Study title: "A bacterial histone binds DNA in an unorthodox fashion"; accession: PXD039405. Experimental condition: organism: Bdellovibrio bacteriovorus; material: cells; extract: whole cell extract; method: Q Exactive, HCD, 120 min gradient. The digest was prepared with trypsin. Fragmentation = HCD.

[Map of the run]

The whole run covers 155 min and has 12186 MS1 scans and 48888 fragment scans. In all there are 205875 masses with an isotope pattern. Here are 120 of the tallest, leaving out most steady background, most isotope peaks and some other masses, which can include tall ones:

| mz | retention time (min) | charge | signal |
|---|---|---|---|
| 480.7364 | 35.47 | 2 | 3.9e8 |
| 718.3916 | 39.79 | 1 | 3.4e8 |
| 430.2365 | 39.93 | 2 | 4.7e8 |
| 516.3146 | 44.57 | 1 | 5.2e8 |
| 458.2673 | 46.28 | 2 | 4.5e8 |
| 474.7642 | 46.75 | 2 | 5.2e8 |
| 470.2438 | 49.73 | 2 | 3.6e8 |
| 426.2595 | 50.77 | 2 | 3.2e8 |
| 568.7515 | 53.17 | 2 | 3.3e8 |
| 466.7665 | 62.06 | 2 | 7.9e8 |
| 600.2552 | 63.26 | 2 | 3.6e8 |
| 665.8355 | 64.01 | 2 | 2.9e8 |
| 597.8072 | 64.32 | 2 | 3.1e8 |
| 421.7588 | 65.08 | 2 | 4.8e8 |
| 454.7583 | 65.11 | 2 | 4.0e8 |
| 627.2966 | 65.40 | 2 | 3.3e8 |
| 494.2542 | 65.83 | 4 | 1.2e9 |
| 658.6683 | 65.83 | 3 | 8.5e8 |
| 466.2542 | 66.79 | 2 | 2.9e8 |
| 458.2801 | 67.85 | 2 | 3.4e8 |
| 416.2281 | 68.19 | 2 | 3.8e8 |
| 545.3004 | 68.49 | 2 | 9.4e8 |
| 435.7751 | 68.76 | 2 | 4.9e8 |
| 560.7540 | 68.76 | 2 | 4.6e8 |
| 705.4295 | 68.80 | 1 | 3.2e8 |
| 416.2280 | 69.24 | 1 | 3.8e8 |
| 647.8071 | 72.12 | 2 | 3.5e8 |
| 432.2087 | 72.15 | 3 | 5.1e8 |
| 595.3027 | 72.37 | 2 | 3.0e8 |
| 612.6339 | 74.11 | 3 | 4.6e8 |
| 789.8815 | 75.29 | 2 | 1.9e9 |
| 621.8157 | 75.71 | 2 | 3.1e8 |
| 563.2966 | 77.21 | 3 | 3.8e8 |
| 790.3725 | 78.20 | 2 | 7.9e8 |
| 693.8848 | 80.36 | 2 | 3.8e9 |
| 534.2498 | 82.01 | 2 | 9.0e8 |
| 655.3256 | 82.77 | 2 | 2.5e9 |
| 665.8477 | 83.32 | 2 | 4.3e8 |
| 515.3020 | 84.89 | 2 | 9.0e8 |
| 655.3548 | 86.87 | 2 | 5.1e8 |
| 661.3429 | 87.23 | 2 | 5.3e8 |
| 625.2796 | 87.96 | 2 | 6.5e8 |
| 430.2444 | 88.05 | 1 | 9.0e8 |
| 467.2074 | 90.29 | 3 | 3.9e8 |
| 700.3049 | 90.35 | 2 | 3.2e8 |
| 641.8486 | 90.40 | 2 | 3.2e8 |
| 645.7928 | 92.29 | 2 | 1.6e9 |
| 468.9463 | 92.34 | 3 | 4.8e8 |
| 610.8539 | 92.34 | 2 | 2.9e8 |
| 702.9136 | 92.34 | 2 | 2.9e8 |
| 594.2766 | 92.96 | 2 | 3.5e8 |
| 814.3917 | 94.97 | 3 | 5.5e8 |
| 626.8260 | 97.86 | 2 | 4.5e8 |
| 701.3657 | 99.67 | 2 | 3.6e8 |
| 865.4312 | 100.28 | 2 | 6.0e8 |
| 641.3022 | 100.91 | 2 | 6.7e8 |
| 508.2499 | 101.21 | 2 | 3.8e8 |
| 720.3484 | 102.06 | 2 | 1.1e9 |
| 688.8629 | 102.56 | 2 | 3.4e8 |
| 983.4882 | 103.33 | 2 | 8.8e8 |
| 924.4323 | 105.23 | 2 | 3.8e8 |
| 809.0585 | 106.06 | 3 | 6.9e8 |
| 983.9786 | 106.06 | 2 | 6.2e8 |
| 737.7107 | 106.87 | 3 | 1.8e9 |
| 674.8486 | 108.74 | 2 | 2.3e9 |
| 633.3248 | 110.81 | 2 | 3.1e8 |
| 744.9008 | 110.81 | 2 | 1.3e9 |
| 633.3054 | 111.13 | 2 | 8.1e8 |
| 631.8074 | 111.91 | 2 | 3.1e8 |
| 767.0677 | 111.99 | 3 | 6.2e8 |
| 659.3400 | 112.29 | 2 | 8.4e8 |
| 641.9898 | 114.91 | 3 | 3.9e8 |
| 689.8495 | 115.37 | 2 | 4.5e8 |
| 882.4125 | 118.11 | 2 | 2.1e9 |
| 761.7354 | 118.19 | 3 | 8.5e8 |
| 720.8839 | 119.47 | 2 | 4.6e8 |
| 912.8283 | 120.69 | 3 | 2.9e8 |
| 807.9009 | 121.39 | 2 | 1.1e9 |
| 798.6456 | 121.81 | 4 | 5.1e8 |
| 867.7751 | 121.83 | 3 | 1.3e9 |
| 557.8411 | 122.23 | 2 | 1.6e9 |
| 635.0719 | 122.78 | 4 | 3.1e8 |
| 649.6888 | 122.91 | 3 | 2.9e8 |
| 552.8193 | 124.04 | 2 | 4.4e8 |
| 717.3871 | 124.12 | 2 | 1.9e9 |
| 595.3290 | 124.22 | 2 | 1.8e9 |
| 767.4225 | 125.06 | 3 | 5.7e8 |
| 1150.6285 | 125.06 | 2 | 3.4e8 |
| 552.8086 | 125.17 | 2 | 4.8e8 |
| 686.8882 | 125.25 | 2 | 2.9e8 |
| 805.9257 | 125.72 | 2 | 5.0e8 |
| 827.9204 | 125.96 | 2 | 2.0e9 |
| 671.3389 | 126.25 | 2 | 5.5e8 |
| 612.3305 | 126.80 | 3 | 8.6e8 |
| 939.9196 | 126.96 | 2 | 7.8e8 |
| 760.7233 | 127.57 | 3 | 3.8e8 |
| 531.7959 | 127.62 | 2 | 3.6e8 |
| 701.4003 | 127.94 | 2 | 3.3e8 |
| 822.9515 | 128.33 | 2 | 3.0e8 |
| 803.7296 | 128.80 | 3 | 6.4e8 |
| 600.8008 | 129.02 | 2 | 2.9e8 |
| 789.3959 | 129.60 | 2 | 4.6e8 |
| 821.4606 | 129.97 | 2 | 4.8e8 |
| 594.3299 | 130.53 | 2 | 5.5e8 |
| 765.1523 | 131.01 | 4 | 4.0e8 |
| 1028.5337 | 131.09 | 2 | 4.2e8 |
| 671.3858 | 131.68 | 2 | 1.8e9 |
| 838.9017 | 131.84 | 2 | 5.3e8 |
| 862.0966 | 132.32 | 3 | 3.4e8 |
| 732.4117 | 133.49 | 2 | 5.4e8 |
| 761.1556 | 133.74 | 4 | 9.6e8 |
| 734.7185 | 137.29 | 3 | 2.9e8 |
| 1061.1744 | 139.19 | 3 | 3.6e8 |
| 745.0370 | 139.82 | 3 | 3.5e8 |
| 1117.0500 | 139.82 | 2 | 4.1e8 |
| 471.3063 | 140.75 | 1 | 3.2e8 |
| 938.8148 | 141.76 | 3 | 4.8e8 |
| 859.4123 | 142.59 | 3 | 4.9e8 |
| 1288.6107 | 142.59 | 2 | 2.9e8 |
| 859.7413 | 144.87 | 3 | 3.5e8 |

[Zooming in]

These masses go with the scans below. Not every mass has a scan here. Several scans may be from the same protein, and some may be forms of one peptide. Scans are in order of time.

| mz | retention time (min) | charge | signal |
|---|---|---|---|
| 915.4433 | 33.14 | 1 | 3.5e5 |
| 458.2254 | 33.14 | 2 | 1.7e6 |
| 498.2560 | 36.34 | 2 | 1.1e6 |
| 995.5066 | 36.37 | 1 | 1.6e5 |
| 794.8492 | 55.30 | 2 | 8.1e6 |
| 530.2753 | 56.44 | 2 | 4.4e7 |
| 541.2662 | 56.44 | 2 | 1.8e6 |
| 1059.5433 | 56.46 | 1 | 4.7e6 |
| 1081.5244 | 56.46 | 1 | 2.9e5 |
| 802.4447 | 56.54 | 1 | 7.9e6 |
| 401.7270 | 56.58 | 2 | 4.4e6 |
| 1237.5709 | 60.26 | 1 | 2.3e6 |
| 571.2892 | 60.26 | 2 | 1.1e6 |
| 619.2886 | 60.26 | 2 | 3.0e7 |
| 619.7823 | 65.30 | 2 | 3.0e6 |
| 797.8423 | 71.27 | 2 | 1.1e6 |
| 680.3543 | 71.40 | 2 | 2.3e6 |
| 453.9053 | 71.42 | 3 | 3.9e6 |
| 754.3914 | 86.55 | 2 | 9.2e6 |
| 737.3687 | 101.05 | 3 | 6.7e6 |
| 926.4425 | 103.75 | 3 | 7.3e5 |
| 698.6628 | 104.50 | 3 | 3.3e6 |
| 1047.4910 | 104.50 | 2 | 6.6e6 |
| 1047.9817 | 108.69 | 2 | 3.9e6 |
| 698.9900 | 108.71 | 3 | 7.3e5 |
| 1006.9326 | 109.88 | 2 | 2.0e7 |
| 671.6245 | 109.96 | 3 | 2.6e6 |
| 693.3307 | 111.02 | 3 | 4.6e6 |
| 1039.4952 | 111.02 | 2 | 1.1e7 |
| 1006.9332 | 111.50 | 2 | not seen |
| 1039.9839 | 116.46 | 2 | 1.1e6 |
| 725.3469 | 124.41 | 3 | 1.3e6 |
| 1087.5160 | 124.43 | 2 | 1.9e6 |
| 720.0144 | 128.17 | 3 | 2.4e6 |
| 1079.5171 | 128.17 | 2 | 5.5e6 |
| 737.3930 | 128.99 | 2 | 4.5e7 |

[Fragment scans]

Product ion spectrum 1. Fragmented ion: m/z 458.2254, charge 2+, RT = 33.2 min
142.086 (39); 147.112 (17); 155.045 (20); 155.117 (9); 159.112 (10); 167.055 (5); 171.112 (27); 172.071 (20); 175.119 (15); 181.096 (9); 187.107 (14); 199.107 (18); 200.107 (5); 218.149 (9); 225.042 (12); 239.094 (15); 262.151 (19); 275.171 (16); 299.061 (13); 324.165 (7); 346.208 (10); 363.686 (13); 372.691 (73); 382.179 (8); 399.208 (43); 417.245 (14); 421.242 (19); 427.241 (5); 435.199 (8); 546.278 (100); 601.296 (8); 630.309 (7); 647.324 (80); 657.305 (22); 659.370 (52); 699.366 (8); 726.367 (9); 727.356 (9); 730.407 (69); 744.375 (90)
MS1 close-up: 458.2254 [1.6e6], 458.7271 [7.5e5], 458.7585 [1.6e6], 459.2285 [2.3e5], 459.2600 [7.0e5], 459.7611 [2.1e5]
Matched peaks: b2-17 (155.045), internal PT-28 (171.112), b2 (172.071), y1 (175.119), internal PT-18 (181.096), internal PT (199.107), y2 (262.151), y5^2 (324.165), y6-18^2 (363.686), y6^2 (372.691), y3-17 (382.179), y3 (399.208), y4 (546.278), y5 (647.324), y6-18 (726.367), y6-17 (727.356), y6 (744.375)
Rank 1: GNPTFHSR (firm)

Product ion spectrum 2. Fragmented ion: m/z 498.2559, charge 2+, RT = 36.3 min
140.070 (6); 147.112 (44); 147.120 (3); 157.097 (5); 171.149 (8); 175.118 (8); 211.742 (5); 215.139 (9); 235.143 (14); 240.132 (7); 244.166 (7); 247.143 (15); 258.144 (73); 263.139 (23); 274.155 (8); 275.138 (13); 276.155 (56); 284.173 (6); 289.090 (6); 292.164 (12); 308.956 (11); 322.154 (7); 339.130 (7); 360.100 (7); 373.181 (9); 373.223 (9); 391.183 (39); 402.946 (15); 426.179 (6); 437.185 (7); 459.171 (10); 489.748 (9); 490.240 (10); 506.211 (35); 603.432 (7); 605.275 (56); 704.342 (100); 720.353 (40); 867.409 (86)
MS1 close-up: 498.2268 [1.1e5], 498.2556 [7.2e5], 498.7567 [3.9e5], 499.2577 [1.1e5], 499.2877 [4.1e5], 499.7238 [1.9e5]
Matched peaks: y1 (147.112), internal YV-28 (235.143), y2-18 (258.144), internal YV (263.139), b2-18 (274.155), b2-17 (275.138), y2 (276.155), b2 (292.164), internal DDE (360.100), b3-18 (373.223), y3 (391.183), internal VDDE (459.171), y4 (506.211), y5 (605.275), y6 (704.342), b6 (720.353), y7 (867.409)
Rank 1: KYVVDDEK (firm)

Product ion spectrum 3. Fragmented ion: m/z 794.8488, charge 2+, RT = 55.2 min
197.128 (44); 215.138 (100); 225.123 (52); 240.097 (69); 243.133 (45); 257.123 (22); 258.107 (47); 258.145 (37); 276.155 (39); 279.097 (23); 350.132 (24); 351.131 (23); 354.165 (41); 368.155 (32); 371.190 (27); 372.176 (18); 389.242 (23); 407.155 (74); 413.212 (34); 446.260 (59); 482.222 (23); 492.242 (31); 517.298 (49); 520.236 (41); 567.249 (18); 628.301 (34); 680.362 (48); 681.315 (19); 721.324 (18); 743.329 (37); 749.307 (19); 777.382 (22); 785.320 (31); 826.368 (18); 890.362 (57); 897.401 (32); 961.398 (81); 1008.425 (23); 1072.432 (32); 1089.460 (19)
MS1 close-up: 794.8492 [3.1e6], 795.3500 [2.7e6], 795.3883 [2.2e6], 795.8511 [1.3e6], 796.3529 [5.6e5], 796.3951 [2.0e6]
Matched peaks: a2 (215.138), b2-18 (225.123), internal EQ-18 (240.097), b2 (243.133), internal QQ (257.123), internal EQ (258.107), y3-18 (258.145), y3 (276.155), b3-18 (354.165), internal LEQ (371.190), b3 (372.176), y4 (413.212), b4-18 (482.222), b5 (628.301), b6-18 (681.315), y13-18^2 (721.324), y7 (743.329), y8-64 (826.368), y8 (890.362), y9-64 (897.401), b8 (961.398), y10-17 (1072.432), y10 (1089.460)
Rank 1: ELEQQAM[Oxidation]DNTHVGT (firm)

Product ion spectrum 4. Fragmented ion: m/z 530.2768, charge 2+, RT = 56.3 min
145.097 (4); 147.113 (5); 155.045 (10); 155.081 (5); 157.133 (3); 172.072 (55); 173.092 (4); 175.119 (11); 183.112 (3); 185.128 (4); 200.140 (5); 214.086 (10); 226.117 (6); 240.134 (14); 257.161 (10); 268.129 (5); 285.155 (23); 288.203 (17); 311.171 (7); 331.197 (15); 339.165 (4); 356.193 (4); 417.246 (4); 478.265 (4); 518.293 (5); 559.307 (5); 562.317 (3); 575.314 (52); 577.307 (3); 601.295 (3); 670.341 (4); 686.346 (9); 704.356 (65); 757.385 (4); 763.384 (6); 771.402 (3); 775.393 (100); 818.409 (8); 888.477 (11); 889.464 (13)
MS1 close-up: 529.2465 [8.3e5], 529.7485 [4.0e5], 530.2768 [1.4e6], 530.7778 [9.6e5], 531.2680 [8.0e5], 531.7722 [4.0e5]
Matched peaks: b2-17 (155.045), internal IA-28 (157.133), b2 (172.072), y1 (175.119), internal IA (185.128), a3 (257.161), b3-17 (268.129), b3 (285.155), y2 (288.203), b4-17 (339.165), b4 (356.193), y3 (417.246), y4 (518.293), y5 (575.314), y6-18 (686.346), y6 (704.356), y7-18 (757.385), y7 (775.393), y8 (888.477)
Rank 1: GNIAEGTELR (firm)

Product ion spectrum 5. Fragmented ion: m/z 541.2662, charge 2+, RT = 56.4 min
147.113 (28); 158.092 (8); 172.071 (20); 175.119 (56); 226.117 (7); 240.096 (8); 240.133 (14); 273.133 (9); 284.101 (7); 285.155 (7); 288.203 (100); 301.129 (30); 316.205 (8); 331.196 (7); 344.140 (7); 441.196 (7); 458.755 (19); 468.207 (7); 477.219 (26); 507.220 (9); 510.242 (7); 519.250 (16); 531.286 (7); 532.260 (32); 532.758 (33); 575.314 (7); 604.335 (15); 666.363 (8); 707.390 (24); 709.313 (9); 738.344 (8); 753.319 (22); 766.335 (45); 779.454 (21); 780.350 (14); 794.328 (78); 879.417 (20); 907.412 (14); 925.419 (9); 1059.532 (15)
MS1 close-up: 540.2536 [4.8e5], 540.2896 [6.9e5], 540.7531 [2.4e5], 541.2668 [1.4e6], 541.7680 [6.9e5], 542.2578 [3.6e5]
Against scan 4, this peptide measures about 21.98 Da heavier. The peaks in common include that scan's b2, b3, y1, y2 and y5.
Matched peaks: y1-17 (158.092), b2 (172.071), y1 (175.119), b3 (285.155), y2 (288.203), b5 (507.220), precursor-18^2 (532.260), precursor-18^2 M+1 (532.758), y5 (575.314), y6-17 (709.313), a8 (766.335), y7-17 (780.350), b8 (794.328), a9 (879.417), b9 (907.412)
Rank 1: GNIAEGTELR with a sodium ion in place of a proton (+21.982 Da) (unlocalised) (good)

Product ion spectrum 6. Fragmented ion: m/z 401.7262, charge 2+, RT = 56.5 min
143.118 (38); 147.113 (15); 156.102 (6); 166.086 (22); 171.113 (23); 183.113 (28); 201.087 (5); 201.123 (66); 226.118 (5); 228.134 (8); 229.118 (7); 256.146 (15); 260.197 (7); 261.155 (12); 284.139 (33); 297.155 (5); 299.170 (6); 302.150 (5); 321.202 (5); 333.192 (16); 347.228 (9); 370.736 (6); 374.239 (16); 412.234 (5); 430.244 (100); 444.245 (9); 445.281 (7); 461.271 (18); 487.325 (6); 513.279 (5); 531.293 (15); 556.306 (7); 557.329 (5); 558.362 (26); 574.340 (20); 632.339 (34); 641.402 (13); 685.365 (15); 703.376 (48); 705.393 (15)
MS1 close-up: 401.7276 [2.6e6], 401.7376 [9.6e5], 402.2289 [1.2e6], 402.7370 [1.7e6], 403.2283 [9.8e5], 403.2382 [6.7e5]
Matched peaks: a2 (143.118), y1 (147.113), b2 (171.113), internal PW-28 (256.146), internal PW (284.139), y2 (333.192), y3-18 (412.234), y3 (430.244), y4-18 (513.279), y4 (531.293), y5 (632.339), y6-18 (685.365), y6 (703.376)
Rank 1: VATTPWK (firm)

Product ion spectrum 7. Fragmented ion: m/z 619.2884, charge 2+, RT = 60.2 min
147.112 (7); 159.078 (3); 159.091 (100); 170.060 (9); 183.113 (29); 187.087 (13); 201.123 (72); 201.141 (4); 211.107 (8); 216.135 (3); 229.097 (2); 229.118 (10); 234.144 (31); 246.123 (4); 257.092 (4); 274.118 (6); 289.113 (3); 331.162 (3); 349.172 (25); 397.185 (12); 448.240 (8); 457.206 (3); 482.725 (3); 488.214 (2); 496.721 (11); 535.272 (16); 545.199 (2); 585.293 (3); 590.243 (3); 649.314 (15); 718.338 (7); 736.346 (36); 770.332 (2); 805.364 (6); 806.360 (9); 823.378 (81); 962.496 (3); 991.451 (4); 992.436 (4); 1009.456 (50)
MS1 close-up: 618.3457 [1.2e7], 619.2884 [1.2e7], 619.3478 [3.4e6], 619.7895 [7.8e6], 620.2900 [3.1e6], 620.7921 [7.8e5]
Matched peaks: y1 (147.112), W immonium (159.091), a2 (201.123), b2-18 (211.107), y2-18 (216.135), b2 (229.118), y2 (234.144), internal WS-28 (246.123), internal WS (274.118), internal SSN (289.113), y3-18 (331.162), y3 (349.172), b3-18 (397.185), y4 (448.240), y9-17^2 (496.721), y5 (535.272), y6 (649.314), y7-18 (718.338), y7 (736.346), y8-18 (805.364), y8 (823.378), y9-18 (991.451), y9-17 (992.436), y9 (1009.456)
Rank 1: EVWSSNSVDSK (firm)

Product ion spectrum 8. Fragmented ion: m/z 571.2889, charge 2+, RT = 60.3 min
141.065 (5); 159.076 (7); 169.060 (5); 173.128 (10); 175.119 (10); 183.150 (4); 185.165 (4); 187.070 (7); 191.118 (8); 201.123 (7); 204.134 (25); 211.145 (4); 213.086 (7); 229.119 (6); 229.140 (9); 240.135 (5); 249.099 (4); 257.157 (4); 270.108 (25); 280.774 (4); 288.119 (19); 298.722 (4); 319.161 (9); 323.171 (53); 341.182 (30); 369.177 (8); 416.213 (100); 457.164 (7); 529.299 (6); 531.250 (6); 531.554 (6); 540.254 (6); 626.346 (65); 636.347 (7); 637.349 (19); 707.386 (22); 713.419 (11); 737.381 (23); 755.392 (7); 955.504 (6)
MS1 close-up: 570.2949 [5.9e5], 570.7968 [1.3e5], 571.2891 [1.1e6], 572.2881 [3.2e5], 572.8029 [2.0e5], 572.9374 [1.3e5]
Matched peaks: a2 (159.076), b2-18 (169.060), internal TV-28 (173.128), internal PL-28 (183.150), b2 (187.070), internal TV (201.123), y2 (204.134), internal PL (211.145), internal PN[Deamidated] (213.086), internal VE (229.119), b3-18 (270.108), b3 (288.119), y3 (319.161), b4-18 (369.177), y4 (416.213), y5 (529.299), y6 (626.346), y7-18 (737.381), y7 (755.392), y9 (955.504)
Rank 1: EGTVEPLPN[Deamidated]GK (firm)

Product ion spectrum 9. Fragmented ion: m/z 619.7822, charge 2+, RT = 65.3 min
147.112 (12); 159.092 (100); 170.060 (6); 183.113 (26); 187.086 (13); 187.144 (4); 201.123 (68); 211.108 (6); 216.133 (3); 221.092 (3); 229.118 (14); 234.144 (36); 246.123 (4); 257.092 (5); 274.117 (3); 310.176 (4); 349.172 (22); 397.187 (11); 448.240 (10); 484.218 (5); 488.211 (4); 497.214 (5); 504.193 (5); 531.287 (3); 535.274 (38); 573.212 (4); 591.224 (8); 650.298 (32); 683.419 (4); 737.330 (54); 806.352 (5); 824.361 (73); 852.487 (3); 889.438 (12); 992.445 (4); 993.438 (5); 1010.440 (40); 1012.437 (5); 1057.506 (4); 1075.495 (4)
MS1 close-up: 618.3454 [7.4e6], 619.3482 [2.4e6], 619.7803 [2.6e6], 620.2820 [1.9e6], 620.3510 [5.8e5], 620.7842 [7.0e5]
Against scan 7, this peptide measures about 0.99 Da heavier. The peaks in common include that scan's b2, y1, y2, y3, y4 and y5. Moved by the same mass: scan 7's y6 to 650.298, y7 to 737.330, y8 to 824.361, y9 to 1010.440.
Matched peaks: y1 (147.112), W immonium (159.092), a2 (201.123), b2-18 (211.108), y2-18 (216.133), b2 (229.118), y2 (234.144), internal WS-28 (246.123), internal WS (274.117), y3 (349.172), b3-18 (397.187), y4 (448.240), b4-18 (484.218), y9-17^2 (497.214), y5 (535.274), y6 (650.298), y7 (737.330), y8-18 (806.352), y8 (824.361), y9 (1010.440)
Rank 1: EVWSSN[Deamidated]SVDSK (firm)

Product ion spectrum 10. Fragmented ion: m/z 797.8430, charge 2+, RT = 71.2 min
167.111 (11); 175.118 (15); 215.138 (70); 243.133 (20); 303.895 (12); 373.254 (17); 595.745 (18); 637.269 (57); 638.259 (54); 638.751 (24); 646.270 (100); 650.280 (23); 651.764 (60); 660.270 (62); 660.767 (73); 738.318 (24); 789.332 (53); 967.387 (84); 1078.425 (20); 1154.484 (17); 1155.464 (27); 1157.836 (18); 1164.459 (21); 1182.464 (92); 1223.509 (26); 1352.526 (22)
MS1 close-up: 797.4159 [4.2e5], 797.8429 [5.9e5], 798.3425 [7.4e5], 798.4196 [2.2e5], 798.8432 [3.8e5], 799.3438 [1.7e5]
Matched peaks: a2 (215.138), b2 (243.133), b11-17^2 (651.764), b11^2 (660.270), b11^2 M+1 (660.767), b13^2 (738.318), precursor-17^2 (789.332), b8 (967.387), y10-17 (1078.425), a10 (1154.484), b10-18 (1164.459), b10 (1182.464), y11 (1223.509), y12 (1352.526)
Rank 1: ELEQQAMDNTHVGT plus a sodium ion in place of a proton (+21.982 Da), site not determined (tentative)

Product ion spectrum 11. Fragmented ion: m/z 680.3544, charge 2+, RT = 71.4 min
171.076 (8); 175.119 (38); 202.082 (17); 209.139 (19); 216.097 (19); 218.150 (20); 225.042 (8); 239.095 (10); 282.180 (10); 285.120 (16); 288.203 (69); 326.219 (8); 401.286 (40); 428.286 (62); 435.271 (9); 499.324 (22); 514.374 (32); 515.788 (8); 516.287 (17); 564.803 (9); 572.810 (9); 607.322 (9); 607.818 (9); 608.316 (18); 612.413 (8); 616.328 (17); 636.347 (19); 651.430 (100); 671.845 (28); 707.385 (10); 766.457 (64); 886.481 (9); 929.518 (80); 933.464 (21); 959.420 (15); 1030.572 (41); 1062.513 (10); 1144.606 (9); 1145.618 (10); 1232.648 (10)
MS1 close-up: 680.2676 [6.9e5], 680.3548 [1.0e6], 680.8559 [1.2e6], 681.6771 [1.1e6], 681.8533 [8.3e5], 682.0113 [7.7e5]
Matched peaks: y1 (175.119), internal SN (202.082), b3 (216.097), y2 (288.203), y3 (401.286), y4 (514.374), y8^2 (515.788), y9^2 (572.810), y10-18^2 (607.322), y10-17^2 (607.818), y10^2 (616.328), y5 (651.430), precursor-17^2 (671.845), y6 (766.457), y7 (929.518), b9 (959.420), y8 (1030.572), y9 (1144.606), y9 M+1 (1145.618)
Rank 1: GASNTYDHLIIR (firm)

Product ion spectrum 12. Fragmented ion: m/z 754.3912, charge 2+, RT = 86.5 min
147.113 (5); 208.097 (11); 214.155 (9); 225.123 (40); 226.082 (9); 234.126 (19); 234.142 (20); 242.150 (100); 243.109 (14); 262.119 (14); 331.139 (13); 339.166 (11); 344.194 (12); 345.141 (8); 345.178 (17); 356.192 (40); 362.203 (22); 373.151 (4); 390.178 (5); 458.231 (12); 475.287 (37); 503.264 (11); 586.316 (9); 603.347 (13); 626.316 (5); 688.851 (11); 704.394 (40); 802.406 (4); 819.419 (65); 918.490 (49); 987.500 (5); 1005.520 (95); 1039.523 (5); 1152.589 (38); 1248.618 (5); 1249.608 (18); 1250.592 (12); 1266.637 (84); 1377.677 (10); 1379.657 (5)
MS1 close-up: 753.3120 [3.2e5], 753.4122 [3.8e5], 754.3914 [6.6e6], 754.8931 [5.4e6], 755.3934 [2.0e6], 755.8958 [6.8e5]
Matched peaks: y1 (147.113), a2 (214.155), b2-17 (225.123), internal NF-28 (234.126), y2 (234.142), b2 (242.150), internal QN (243.109), internal NF (262.119), b3-17 (339.166), y3-18 (344.194), internal DTQ (345.141), y3-17 (345.178), b3 (356.192), y3 (362.203), internal QNF (390.178), y4 (475.287), b4 (503.264), y5-17 (586.316), y5 (603.347), y6 (704.394), y7 (819.419), y8 (918.490), y9 (1005.520), y10 (1152.589), y11-18 (1248.618), y11-17 (1249.608), y11 (1266.637)
Rank 1: LQNFSVDTQLQSK (firm)

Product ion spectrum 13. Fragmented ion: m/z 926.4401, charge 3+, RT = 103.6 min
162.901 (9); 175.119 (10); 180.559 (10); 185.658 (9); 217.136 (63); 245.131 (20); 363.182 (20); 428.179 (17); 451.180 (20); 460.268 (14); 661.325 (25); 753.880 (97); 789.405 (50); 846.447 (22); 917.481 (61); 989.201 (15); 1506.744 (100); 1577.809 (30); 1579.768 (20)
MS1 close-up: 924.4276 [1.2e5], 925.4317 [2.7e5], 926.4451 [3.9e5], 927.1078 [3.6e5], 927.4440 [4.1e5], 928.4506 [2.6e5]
Matched peaks: y1 (175.119), a2 (217.136), b2 (245.131), internal TYY (428.179), y6 (661.325), y13^2 (753.880), y14^2 (789.405), y7 (846.447), y8 (917.481), y13 (1506.744), y14 (1577.809)
Rank 1: MITYYEDNGIAPETYVAK[Carbamidomethyl]SGDNIR (tentative)

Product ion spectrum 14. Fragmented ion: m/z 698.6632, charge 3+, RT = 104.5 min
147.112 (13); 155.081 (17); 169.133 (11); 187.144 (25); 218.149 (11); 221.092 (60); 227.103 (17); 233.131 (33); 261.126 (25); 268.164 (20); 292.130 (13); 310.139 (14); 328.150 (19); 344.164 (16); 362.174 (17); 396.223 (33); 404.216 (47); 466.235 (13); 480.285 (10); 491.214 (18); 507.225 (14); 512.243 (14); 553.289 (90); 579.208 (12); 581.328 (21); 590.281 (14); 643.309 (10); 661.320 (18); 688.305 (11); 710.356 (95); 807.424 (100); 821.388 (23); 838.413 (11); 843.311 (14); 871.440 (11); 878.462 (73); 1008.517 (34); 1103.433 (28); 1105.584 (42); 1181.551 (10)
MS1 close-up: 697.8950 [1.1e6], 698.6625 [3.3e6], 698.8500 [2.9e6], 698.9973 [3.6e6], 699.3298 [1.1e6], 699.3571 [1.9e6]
Matched peaks: y1 (147.112), y2 (218.149), a2 (233.131), b2 (261.126), internal PET-18 (310.139), internal PET (328.150), b3-18 (344.164), b3 (362.174), y7^2 (404.216), y4 (480.285), internal PETY (491.214), b4-18 (507.225), y5 (581.328), internal PETYV (590.281), internal PETYVA (661.320), b5 (688.305), y7 (807.424), y8 (878.462), b9 (1103.433)
Rank 1: M[Oxidation]ITYYEDNGIAPETYVAK (firm)
Apparently also in the isolation window: YGAPGLQPFSMTK (2+, m/z 698.85): b2 (221.092), b3 (292.130), y4 (466.235), y6 (710.356), y7 (838.413), y9 (1008.517)

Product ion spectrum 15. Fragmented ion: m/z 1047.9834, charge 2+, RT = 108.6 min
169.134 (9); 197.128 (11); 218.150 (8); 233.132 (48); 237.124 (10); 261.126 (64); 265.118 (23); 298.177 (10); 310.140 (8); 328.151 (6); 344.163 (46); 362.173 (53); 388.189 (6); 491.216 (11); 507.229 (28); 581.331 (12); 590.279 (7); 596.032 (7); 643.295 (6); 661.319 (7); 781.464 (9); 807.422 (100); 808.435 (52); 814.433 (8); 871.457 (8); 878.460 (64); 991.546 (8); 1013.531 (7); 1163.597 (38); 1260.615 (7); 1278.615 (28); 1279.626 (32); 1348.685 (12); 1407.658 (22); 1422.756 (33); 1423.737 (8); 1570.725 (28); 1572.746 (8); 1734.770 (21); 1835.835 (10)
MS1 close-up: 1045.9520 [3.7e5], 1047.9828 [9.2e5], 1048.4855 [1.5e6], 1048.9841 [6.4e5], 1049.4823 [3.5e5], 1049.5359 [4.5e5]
Compared with scan 14, this peptide measures about 0.98 Da heavier. Shared peaks include scan 14's b2, b3, y2, y5, y7 and y8.
Matched peaks: b2-64 (197.128), y2 (218.150), a2 (233.132), internal TY-28 (237.124), b2 (261.126), internal TY (265.118), b3-64 (298.177), internal PET-18 (310.140), internal PET (328.151), b3-18 (344.163), b3 (362.173), internal PETY (491.216), b4-18 (507.229), y5 (581.331), internal PETYV (590.279), internal PETYVA (661.319), y7 (807.422), y8 (878.460), y9 (991.546), y11 (1163.597), y12-18 (1260.615), y12 (1278.615), y12 M+1 (1279.626), y13 (1407.658), y14 (1570.725)
Rank 1: M[Oxidation]ITYYEDN[Deamidated]GIAPETYVAK (good)

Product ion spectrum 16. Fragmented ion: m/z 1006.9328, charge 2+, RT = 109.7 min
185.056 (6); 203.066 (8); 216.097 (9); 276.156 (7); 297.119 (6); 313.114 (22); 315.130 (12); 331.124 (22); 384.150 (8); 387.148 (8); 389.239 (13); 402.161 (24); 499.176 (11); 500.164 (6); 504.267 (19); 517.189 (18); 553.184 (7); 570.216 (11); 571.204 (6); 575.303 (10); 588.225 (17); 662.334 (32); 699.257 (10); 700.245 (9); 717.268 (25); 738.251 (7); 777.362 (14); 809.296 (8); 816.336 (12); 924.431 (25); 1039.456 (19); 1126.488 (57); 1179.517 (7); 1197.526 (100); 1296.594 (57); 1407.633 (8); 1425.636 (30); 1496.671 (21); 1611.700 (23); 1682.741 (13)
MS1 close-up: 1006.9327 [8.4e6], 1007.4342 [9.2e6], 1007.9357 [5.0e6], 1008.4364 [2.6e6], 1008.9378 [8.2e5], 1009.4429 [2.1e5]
Matched peaks: b2-18 (185.056), b2 (203.066), internal SQ (216.097), y2 (276.156), b3-18 (313.114), internal QAD (315.130), b3 (331.124), b4-18 (384.150), internal ADAE (387.148), y3 (389.239), b4 (402.161), b5-18 (499.176), b5-17 (500.164), y4 (504.267), b5 (517.189), b6-18 (570.216), b6-17 (571.204), y5 (575.303), b6 (588.225), y6 (662.334), b7-18 (699.257), b7-17 (700.245), b7 (717.268), y7 (777.362), b8 (816.336), y8 (924.431), y9 (1039.456), y10 (1126.488), y11-18 (1179.517), y11 (1197.526), y12 (1296.594), y13-18 (1407.633), y13 (1425.636), y14 (1496.671), y15 (1611.700), y16 (1682.741)
Rank 1: DSQADAEVASDFDSADLEK (firm)

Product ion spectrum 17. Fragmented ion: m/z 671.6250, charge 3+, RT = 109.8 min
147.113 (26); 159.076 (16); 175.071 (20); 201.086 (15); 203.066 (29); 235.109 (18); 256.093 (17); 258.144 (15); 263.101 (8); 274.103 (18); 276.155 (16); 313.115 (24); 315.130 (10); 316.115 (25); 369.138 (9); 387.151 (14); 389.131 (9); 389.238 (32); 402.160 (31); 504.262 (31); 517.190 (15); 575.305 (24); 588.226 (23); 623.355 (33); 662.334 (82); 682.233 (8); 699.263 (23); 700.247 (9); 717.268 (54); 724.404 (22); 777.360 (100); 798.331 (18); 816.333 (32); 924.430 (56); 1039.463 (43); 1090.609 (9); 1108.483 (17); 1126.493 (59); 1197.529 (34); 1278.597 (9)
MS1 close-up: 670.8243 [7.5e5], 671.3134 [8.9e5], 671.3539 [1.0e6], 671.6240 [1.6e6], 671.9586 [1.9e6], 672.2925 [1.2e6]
The same neutral mass as scan 16, in a different charge state and at about the same time. Shared peaks include that scan's y4, y5, y6, y7, y8, y9, y10 and y11.
Matched peaks: y1 (147.113), internal AS (159.076), a2 (175.071), internal AE (201.086), b2 (203.066), internal DF-28 (235.109), internal ASD-18 (256.093), y2-18 (258.144), internal DF (263.101), internal ASD (274.103), y2 (276.155), b3-18 (313.115), internal QAD (315.130), internal DAE (316.115), internal ADAE (387.151), internal DSAD (389.131), y3 (389.238), b4 (402.160), y4 (504.262), b5 (517.190), y5 (575.305), b6 (588.226), y6 (662.334), b7-18 (699.263), b7-17 (700.247), b7 (717.268), y7 (777.360), b8-18 (798.331), b8 (816.333), y8 (924.430), y9 (1039.463), y10-18 (1108.483), y10 (1126.493), y11 (1197.529), y12-18 (1278.597)
Rank 1: DSQADAEVASDFDSADLEK (firm)

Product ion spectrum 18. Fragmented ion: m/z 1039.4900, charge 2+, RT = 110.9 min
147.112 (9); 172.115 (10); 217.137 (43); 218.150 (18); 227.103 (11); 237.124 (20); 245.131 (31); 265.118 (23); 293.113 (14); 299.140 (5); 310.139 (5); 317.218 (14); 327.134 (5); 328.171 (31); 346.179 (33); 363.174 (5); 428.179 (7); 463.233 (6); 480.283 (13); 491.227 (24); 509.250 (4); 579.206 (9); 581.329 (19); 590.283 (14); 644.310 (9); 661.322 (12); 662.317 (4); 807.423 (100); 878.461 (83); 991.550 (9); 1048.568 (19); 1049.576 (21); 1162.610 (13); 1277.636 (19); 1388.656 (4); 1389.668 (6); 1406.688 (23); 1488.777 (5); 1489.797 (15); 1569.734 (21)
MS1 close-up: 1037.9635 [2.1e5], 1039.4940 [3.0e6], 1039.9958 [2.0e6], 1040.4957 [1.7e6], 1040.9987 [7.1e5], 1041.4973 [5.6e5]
Against scan 14, the neutral mass is about 16.00 Da lighter. The peaks in common include that scan's y1, y2, y4, y5, y7 and y8. Shifted by that mass: scan 14's b3 to 346.179.
Matched peaks: y1 (147.112), a2 (217.137), y2 (218.150), internal PE (227.103), internal TY-28 (237.124), b2 (245.131), internal TY (265.118), internal YE (293.113), internal YY-28 (299.140), y3 (317.218), internal YY (327.134), b3-18 (328.171), b3 (346.179), internal TYY (428.179), y4 (480.283), b4-18 (491.227), y5 (581.329), internal PETYV (590.283), internal PETYVA (661.322), y7 (807.423), y8 (878.461), y9 (991.550), y10 (1048.568), y10 M+1 (1049.576), y11 (1162.610), y12 (1277.636), y13-18 (1388.656), y13-18 M+1 (1389.668), y13 (1406.688), y14 (1569.734)
Rank 1: MITYYEDNGIAPETYVAK (firm)

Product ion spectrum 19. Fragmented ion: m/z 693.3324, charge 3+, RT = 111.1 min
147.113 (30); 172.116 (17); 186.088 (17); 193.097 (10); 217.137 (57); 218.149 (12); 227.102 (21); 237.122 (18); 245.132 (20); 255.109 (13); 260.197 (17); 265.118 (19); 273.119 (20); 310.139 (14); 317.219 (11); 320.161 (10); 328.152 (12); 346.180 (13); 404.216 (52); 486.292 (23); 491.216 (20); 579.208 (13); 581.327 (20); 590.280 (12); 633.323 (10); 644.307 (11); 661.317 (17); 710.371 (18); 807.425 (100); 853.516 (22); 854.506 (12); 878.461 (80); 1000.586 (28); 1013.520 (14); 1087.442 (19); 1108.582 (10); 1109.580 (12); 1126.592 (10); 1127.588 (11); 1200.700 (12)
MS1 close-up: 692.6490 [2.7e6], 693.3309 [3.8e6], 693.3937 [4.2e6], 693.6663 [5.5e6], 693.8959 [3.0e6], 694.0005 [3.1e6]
Same neutral mass as scan 18, in a different charge state and at about the same time. The peaks in common include that scan's b2, b3, y1, y2, y3, y5, y7 and y8.
Matched peaks: y1 (147.113), a2 (217.137), y2 (218.149), internal PE (227.102), internal TY-28 (237.122), b2 (245.132), internal TY (265.118), internal PET-18 (310.139), y3 (317.219), internal PET (328.152), b3 (346.180), y7^2 (404.216), internal PETY (491.216), y5 (581.327), internal PETYV (590.280), internal PETYVA (661.317), y6 (710.371), y7 (807.425), y8 (878.461), b9 (1087.442)
Rank 1: MITYYEDNGIAPETYVAK (firm)
Apparently also in the isolation window: GQSIFHELTLLK (2+, m/z 693.39): b2 (186.088), y2 (260.197), b3 (273.119), y7 (853.516), y8 (1000.586), b10 (1126.592), y10 (1200.700)

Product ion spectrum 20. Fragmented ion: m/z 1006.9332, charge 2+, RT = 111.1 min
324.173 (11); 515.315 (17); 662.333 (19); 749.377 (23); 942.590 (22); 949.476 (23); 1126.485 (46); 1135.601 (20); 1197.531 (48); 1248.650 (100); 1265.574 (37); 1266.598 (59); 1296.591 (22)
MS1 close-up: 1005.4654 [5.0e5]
Same precursor as scan 16. Shared peaks include that scan's y6, y10, y11 and y12.
Matched peaks: y6 (662.333), y10 (1126.485), y11 (1197.531), y12 (1296.591)
Rank 1: DSQADAEVASDFDSADLEK (tentative)

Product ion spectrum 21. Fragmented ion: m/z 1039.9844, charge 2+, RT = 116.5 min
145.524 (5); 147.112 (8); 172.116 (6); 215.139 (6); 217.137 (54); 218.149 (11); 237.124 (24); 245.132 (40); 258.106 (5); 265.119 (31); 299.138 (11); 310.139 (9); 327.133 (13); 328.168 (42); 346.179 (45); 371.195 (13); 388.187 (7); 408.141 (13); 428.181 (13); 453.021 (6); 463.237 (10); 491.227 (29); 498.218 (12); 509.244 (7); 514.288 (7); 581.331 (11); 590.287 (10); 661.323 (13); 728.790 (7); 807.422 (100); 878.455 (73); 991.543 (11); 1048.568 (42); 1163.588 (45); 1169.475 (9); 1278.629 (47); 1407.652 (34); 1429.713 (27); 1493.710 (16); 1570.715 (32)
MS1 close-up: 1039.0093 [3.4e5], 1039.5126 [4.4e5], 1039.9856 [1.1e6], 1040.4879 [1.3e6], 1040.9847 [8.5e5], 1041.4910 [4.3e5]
Compared with scan 19, this peptide measures about 0.98 Da heavier. The peaks in common include scan 19's b2, b3, y1, y2, y5, y7 and y8.
Matched peaks: y1 (147.112), internal IT (215.139), a2 (217.137), y2 (218.149), internal TY-28 (237.124), b2 (245.132), internal TY (265.119), internal YY-28 (299.138), internal YY (327.133), b3-18 (328.168), b3 (346.179), internal YED (408.141), internal TYY (428.181), b4-18 (491.227), b4 (509.244), y5 (581.331), y7 (807.422), y8 (878.455), y9 (991.543), y10 (1048.568), y11 (1163.588), y12 (1278.629), y13 (1407.652), y14 (1570.715)
Rank 1: MITYYEDN[Deamidated]GIAPETYVAK (firm)

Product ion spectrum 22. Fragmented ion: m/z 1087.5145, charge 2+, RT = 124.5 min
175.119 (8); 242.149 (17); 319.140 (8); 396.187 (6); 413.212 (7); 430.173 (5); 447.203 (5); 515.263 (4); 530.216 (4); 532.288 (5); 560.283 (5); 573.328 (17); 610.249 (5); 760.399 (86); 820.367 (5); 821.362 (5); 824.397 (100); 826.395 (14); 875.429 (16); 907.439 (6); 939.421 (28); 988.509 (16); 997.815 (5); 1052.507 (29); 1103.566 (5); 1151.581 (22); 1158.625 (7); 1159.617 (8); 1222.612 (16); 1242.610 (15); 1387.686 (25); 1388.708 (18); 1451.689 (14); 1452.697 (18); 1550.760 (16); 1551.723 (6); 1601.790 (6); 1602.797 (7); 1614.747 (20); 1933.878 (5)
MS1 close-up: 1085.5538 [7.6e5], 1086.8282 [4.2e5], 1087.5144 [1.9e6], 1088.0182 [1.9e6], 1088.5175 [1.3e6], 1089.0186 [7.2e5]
Matched peaks: y1 (175.119), b2 (242.149), internal GNF (319.140), b4-17 (396.187), b4 (413.212), a5 (532.288), b5 (560.283), y6-64 (760.399), b7-17 (820.367), y6 (824.397), y7-64 (875.429), y7 (939.421), y8-64 (988.509), y8 (1052.507), y9 (1151.581), y10 (1222.612), y12-64 (1387.686), y12 (1451.689), y12 M+1 (1452.697), y13 (1614.747)
Rank 1: LQGNFYNDAVIDPYM[Oxidation]LER (firm)

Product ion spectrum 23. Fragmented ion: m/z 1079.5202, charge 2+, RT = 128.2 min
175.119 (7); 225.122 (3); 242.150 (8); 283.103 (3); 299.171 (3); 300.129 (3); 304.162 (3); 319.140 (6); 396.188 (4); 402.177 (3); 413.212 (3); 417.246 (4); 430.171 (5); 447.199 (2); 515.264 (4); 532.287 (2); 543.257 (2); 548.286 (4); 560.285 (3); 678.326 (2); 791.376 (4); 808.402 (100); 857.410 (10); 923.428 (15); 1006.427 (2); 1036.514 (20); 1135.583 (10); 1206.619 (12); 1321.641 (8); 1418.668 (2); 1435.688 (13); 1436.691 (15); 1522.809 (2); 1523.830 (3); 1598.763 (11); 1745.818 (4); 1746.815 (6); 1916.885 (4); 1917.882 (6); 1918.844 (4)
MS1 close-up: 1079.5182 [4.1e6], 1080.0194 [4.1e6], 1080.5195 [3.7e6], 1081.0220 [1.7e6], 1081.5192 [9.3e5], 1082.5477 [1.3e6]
Against scan 22, the neutral mass is about 15.99 Da lighter. The peaks in common include scan 22's b2, b4, b5 and y1. Moved by the same mass: scan 22's y6 to 808.402, y7 to 923.428, y8 to 1036.514, y9 to 1135.583, y10 to 1206.619.
Matched peaks: y1 (175.119), b2-17 (225.122), b2 (242.150), b3 (299.171), internal QGN (300.129), y2 (304.162), internal GNF (319.140), b4-17 (396.188), b4 (413.212), y3 (417.246), internal QGNF (447.199), a5 (532.287), b5-17 (543.257), y4 (548.286), b5 (560.285), y6-17 (791.376), y6 (808.402), y7 (923.428), b9-17 (1006.427), y8 (1036.514), y9 (1135.583), y10 (1206.619), y11 (1321.641), y12-17 (1418.668), y12 (1435.688), y12 M+1 (1436.691), y13 (1598.763), y14 (1745.818), y14 M+1 (1746.815), y16 (1916.885), y16 M+1 (1917.882)
Rank 1: LQGNFYNDAVIDPYMLER (firm)

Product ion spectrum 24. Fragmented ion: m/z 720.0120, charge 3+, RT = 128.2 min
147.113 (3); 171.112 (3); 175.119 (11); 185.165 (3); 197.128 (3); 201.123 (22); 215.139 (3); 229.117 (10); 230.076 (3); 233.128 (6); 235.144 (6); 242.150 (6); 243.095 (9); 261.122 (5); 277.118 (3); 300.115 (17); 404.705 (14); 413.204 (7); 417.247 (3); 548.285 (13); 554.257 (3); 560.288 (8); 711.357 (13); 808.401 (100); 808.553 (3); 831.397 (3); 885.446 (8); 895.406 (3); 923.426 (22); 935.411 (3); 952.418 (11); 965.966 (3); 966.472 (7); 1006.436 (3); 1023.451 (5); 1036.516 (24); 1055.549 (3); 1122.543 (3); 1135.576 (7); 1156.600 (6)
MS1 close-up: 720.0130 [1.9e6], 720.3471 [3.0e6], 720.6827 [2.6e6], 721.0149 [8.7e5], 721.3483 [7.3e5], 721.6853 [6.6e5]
Same neutral mass as scan 23, in a different charge state and at about the same time. Shared peaks include scan 23's b5, y1, y3, y4, y6, y7, y8 and y9.
Matched peaks: internal AV (171.112), y1 (175.119), internal ID-28 (201.123), internal ID (229.117), internal ND (230.076), internal PY-28 (233.128), b2 (242.150), internal PY (261.122), y6^2 (404.705), y3 (417.247), y4 (548.285), b5 (560.288), y5 (711.357), y6 (808.401), y7 (923.426), b8 (952.418), b9-17 (1006.436), b9 (1023.451), y8 (1036.516), y9 (1135.576)
Rank 1: LQGNFYNDAVIDPYMLER (firm)

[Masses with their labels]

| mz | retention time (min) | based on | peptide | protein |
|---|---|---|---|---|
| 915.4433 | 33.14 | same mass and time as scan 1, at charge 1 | GNPTFHSR | LysM domain-containing protein (Q6MRL4) |
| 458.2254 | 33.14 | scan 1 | GNPTFHSR | LysM domain-containing protein (Q6MRL4) |
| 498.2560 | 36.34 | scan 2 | KYVVDDEK | fhuA |
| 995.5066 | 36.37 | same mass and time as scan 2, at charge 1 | KYVVDDEK | fhuA |
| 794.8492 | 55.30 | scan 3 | ELEQQAM[Oxidation]DNTHVGT | LysM domain-containing protein (Q6MRL4) |
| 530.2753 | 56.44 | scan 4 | GNIAEGTELR | LysM domain-containing protein (Q6MRL4) |
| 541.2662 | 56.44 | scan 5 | GNIAEGTELR with a sodium ion in place of a proton (+21.982 Da) (unlocalised) | LysM domain-containing protein (Q6MRL4) |
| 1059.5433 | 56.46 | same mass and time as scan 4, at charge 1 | GNIAEGTELR | LysM domain-containing protein (Q6MRL4) |
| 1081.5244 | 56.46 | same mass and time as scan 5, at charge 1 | GNIAEGTELR with a sodium ion in place of a proton (+21.982 Da) (unlocalised) | LysM domain-containing protein (Q6MRL4) |
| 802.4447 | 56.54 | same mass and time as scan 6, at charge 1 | VATTPWK | LysM domain-containing protein (Q6MRL4) |
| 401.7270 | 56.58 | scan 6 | VATTPWK | LysM domain-containing protein (Q6MRL4) |
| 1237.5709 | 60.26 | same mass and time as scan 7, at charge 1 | EVWSSNSVDSK | LysM domain-containing protein (Q6MRL4) |
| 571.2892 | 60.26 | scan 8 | EGTVEPLPN[Deamidated]GK | fhuA |
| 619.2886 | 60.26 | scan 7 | EVWSSNSVDSK | LysM domain-containing protein (Q6MRL4) |
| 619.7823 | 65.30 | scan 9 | EVWSSN[Deamidated]SVDSK | LysM domain-containing protein (Q6MRL4) |
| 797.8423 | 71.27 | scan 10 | ELEQQAMDNTHVGT with a sodium ion in place of a proton (+21.982 Da) (unlocalised) (only a guess) | LysM domain-containing protein (Q6MRL4), if the peptide is right |
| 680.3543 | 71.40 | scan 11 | GASNTYDHLIIR | fhuA |
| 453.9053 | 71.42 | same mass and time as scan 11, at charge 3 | GASNTYDHLIIR | fhuA |
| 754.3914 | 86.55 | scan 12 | LQNFSVDTQLQSK | fhuA |
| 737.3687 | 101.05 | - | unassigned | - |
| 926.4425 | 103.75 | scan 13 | MITYYEDNGIAPETYVAK[Carbamidomethyl]SGDNIR (only a guess) | LysM domain-containing protein (Q6MRL4), if the peptide is right |
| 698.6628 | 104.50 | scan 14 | M[Oxidation]ITYYEDNGIAPETYVAK | LysM domain-containing protein (Q6MRL4) |
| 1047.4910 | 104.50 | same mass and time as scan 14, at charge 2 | M[Oxidation]ITYYEDNGIAPETYVAK | LysM domain-containing protein (Q6MRL4) |
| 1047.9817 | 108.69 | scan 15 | M[Oxidation]ITYYEDN[Deamidated]GIAPETYVAK | LysM domain-containing protein (Q6MRL4) |
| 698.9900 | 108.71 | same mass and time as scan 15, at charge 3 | M[Oxidation]ITYYEDN[Deamidated]GIAPETYVAK | LysM domain-containing protein (Q6MRL4) |
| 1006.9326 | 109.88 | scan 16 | DSQADAEVASDFDSADLEK | LysM domain-containing protein (Q6MRL4) |
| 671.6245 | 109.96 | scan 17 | DSQADAEVASDFDSADLEK | LysM domain-containing protein (Q6MRL4) |
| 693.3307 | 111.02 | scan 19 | MITYYEDNGIAPETYVAK | LysM domain-containing protein (Q6MRL4) |
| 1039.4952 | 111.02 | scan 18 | MITYYEDNGIAPETYVAK | LysM domain-containing protein (Q6MRL4) |
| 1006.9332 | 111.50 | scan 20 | DSQADAEVASDFDSADLEK (uncertain) | LysM domain-containing protein (Q6MRL4), if the peptide is right |
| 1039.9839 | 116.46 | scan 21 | MITYYEDN[Deamidated]GIAPETYVAK | LysM domain-containing protein (Q6MRL4) |
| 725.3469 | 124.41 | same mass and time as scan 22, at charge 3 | LQGNFYNDAVIDPYM[Oxidation]LER | fhuA |
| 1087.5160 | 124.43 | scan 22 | LQGNFYNDAVIDPYM[Oxidation]LER | fhuA |
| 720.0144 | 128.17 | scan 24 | LQGNFYNDAVIDPYMLER | fhuA |
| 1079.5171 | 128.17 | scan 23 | LQGNFYNDAVIDPYMLER | fhuA |
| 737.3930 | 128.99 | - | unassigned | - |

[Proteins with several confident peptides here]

- Scans 1, 3, 4, 5, 6, 7, 9, 14, 15, 16, 17, 18, 19 and 21: 7 peptides of LysM domain-containing protein (Bd0063, Q6MRL4). These scans cover residues 33-51, 178-184, 221-228, 250-267, 288-308 and 446-459 of its 459 residues. Scans 10, 13 and 20 may belong here too.
- Scans 2, 8, 11, 12, 22, 23 and 24: 5 peptides of Ferrichrome outer membrane transporter/phage receptor (fhuA, P06971, Escherichia coli). These scans cover residues 115-126, 144-161, 283-293 and 377-397 of its 747 residues.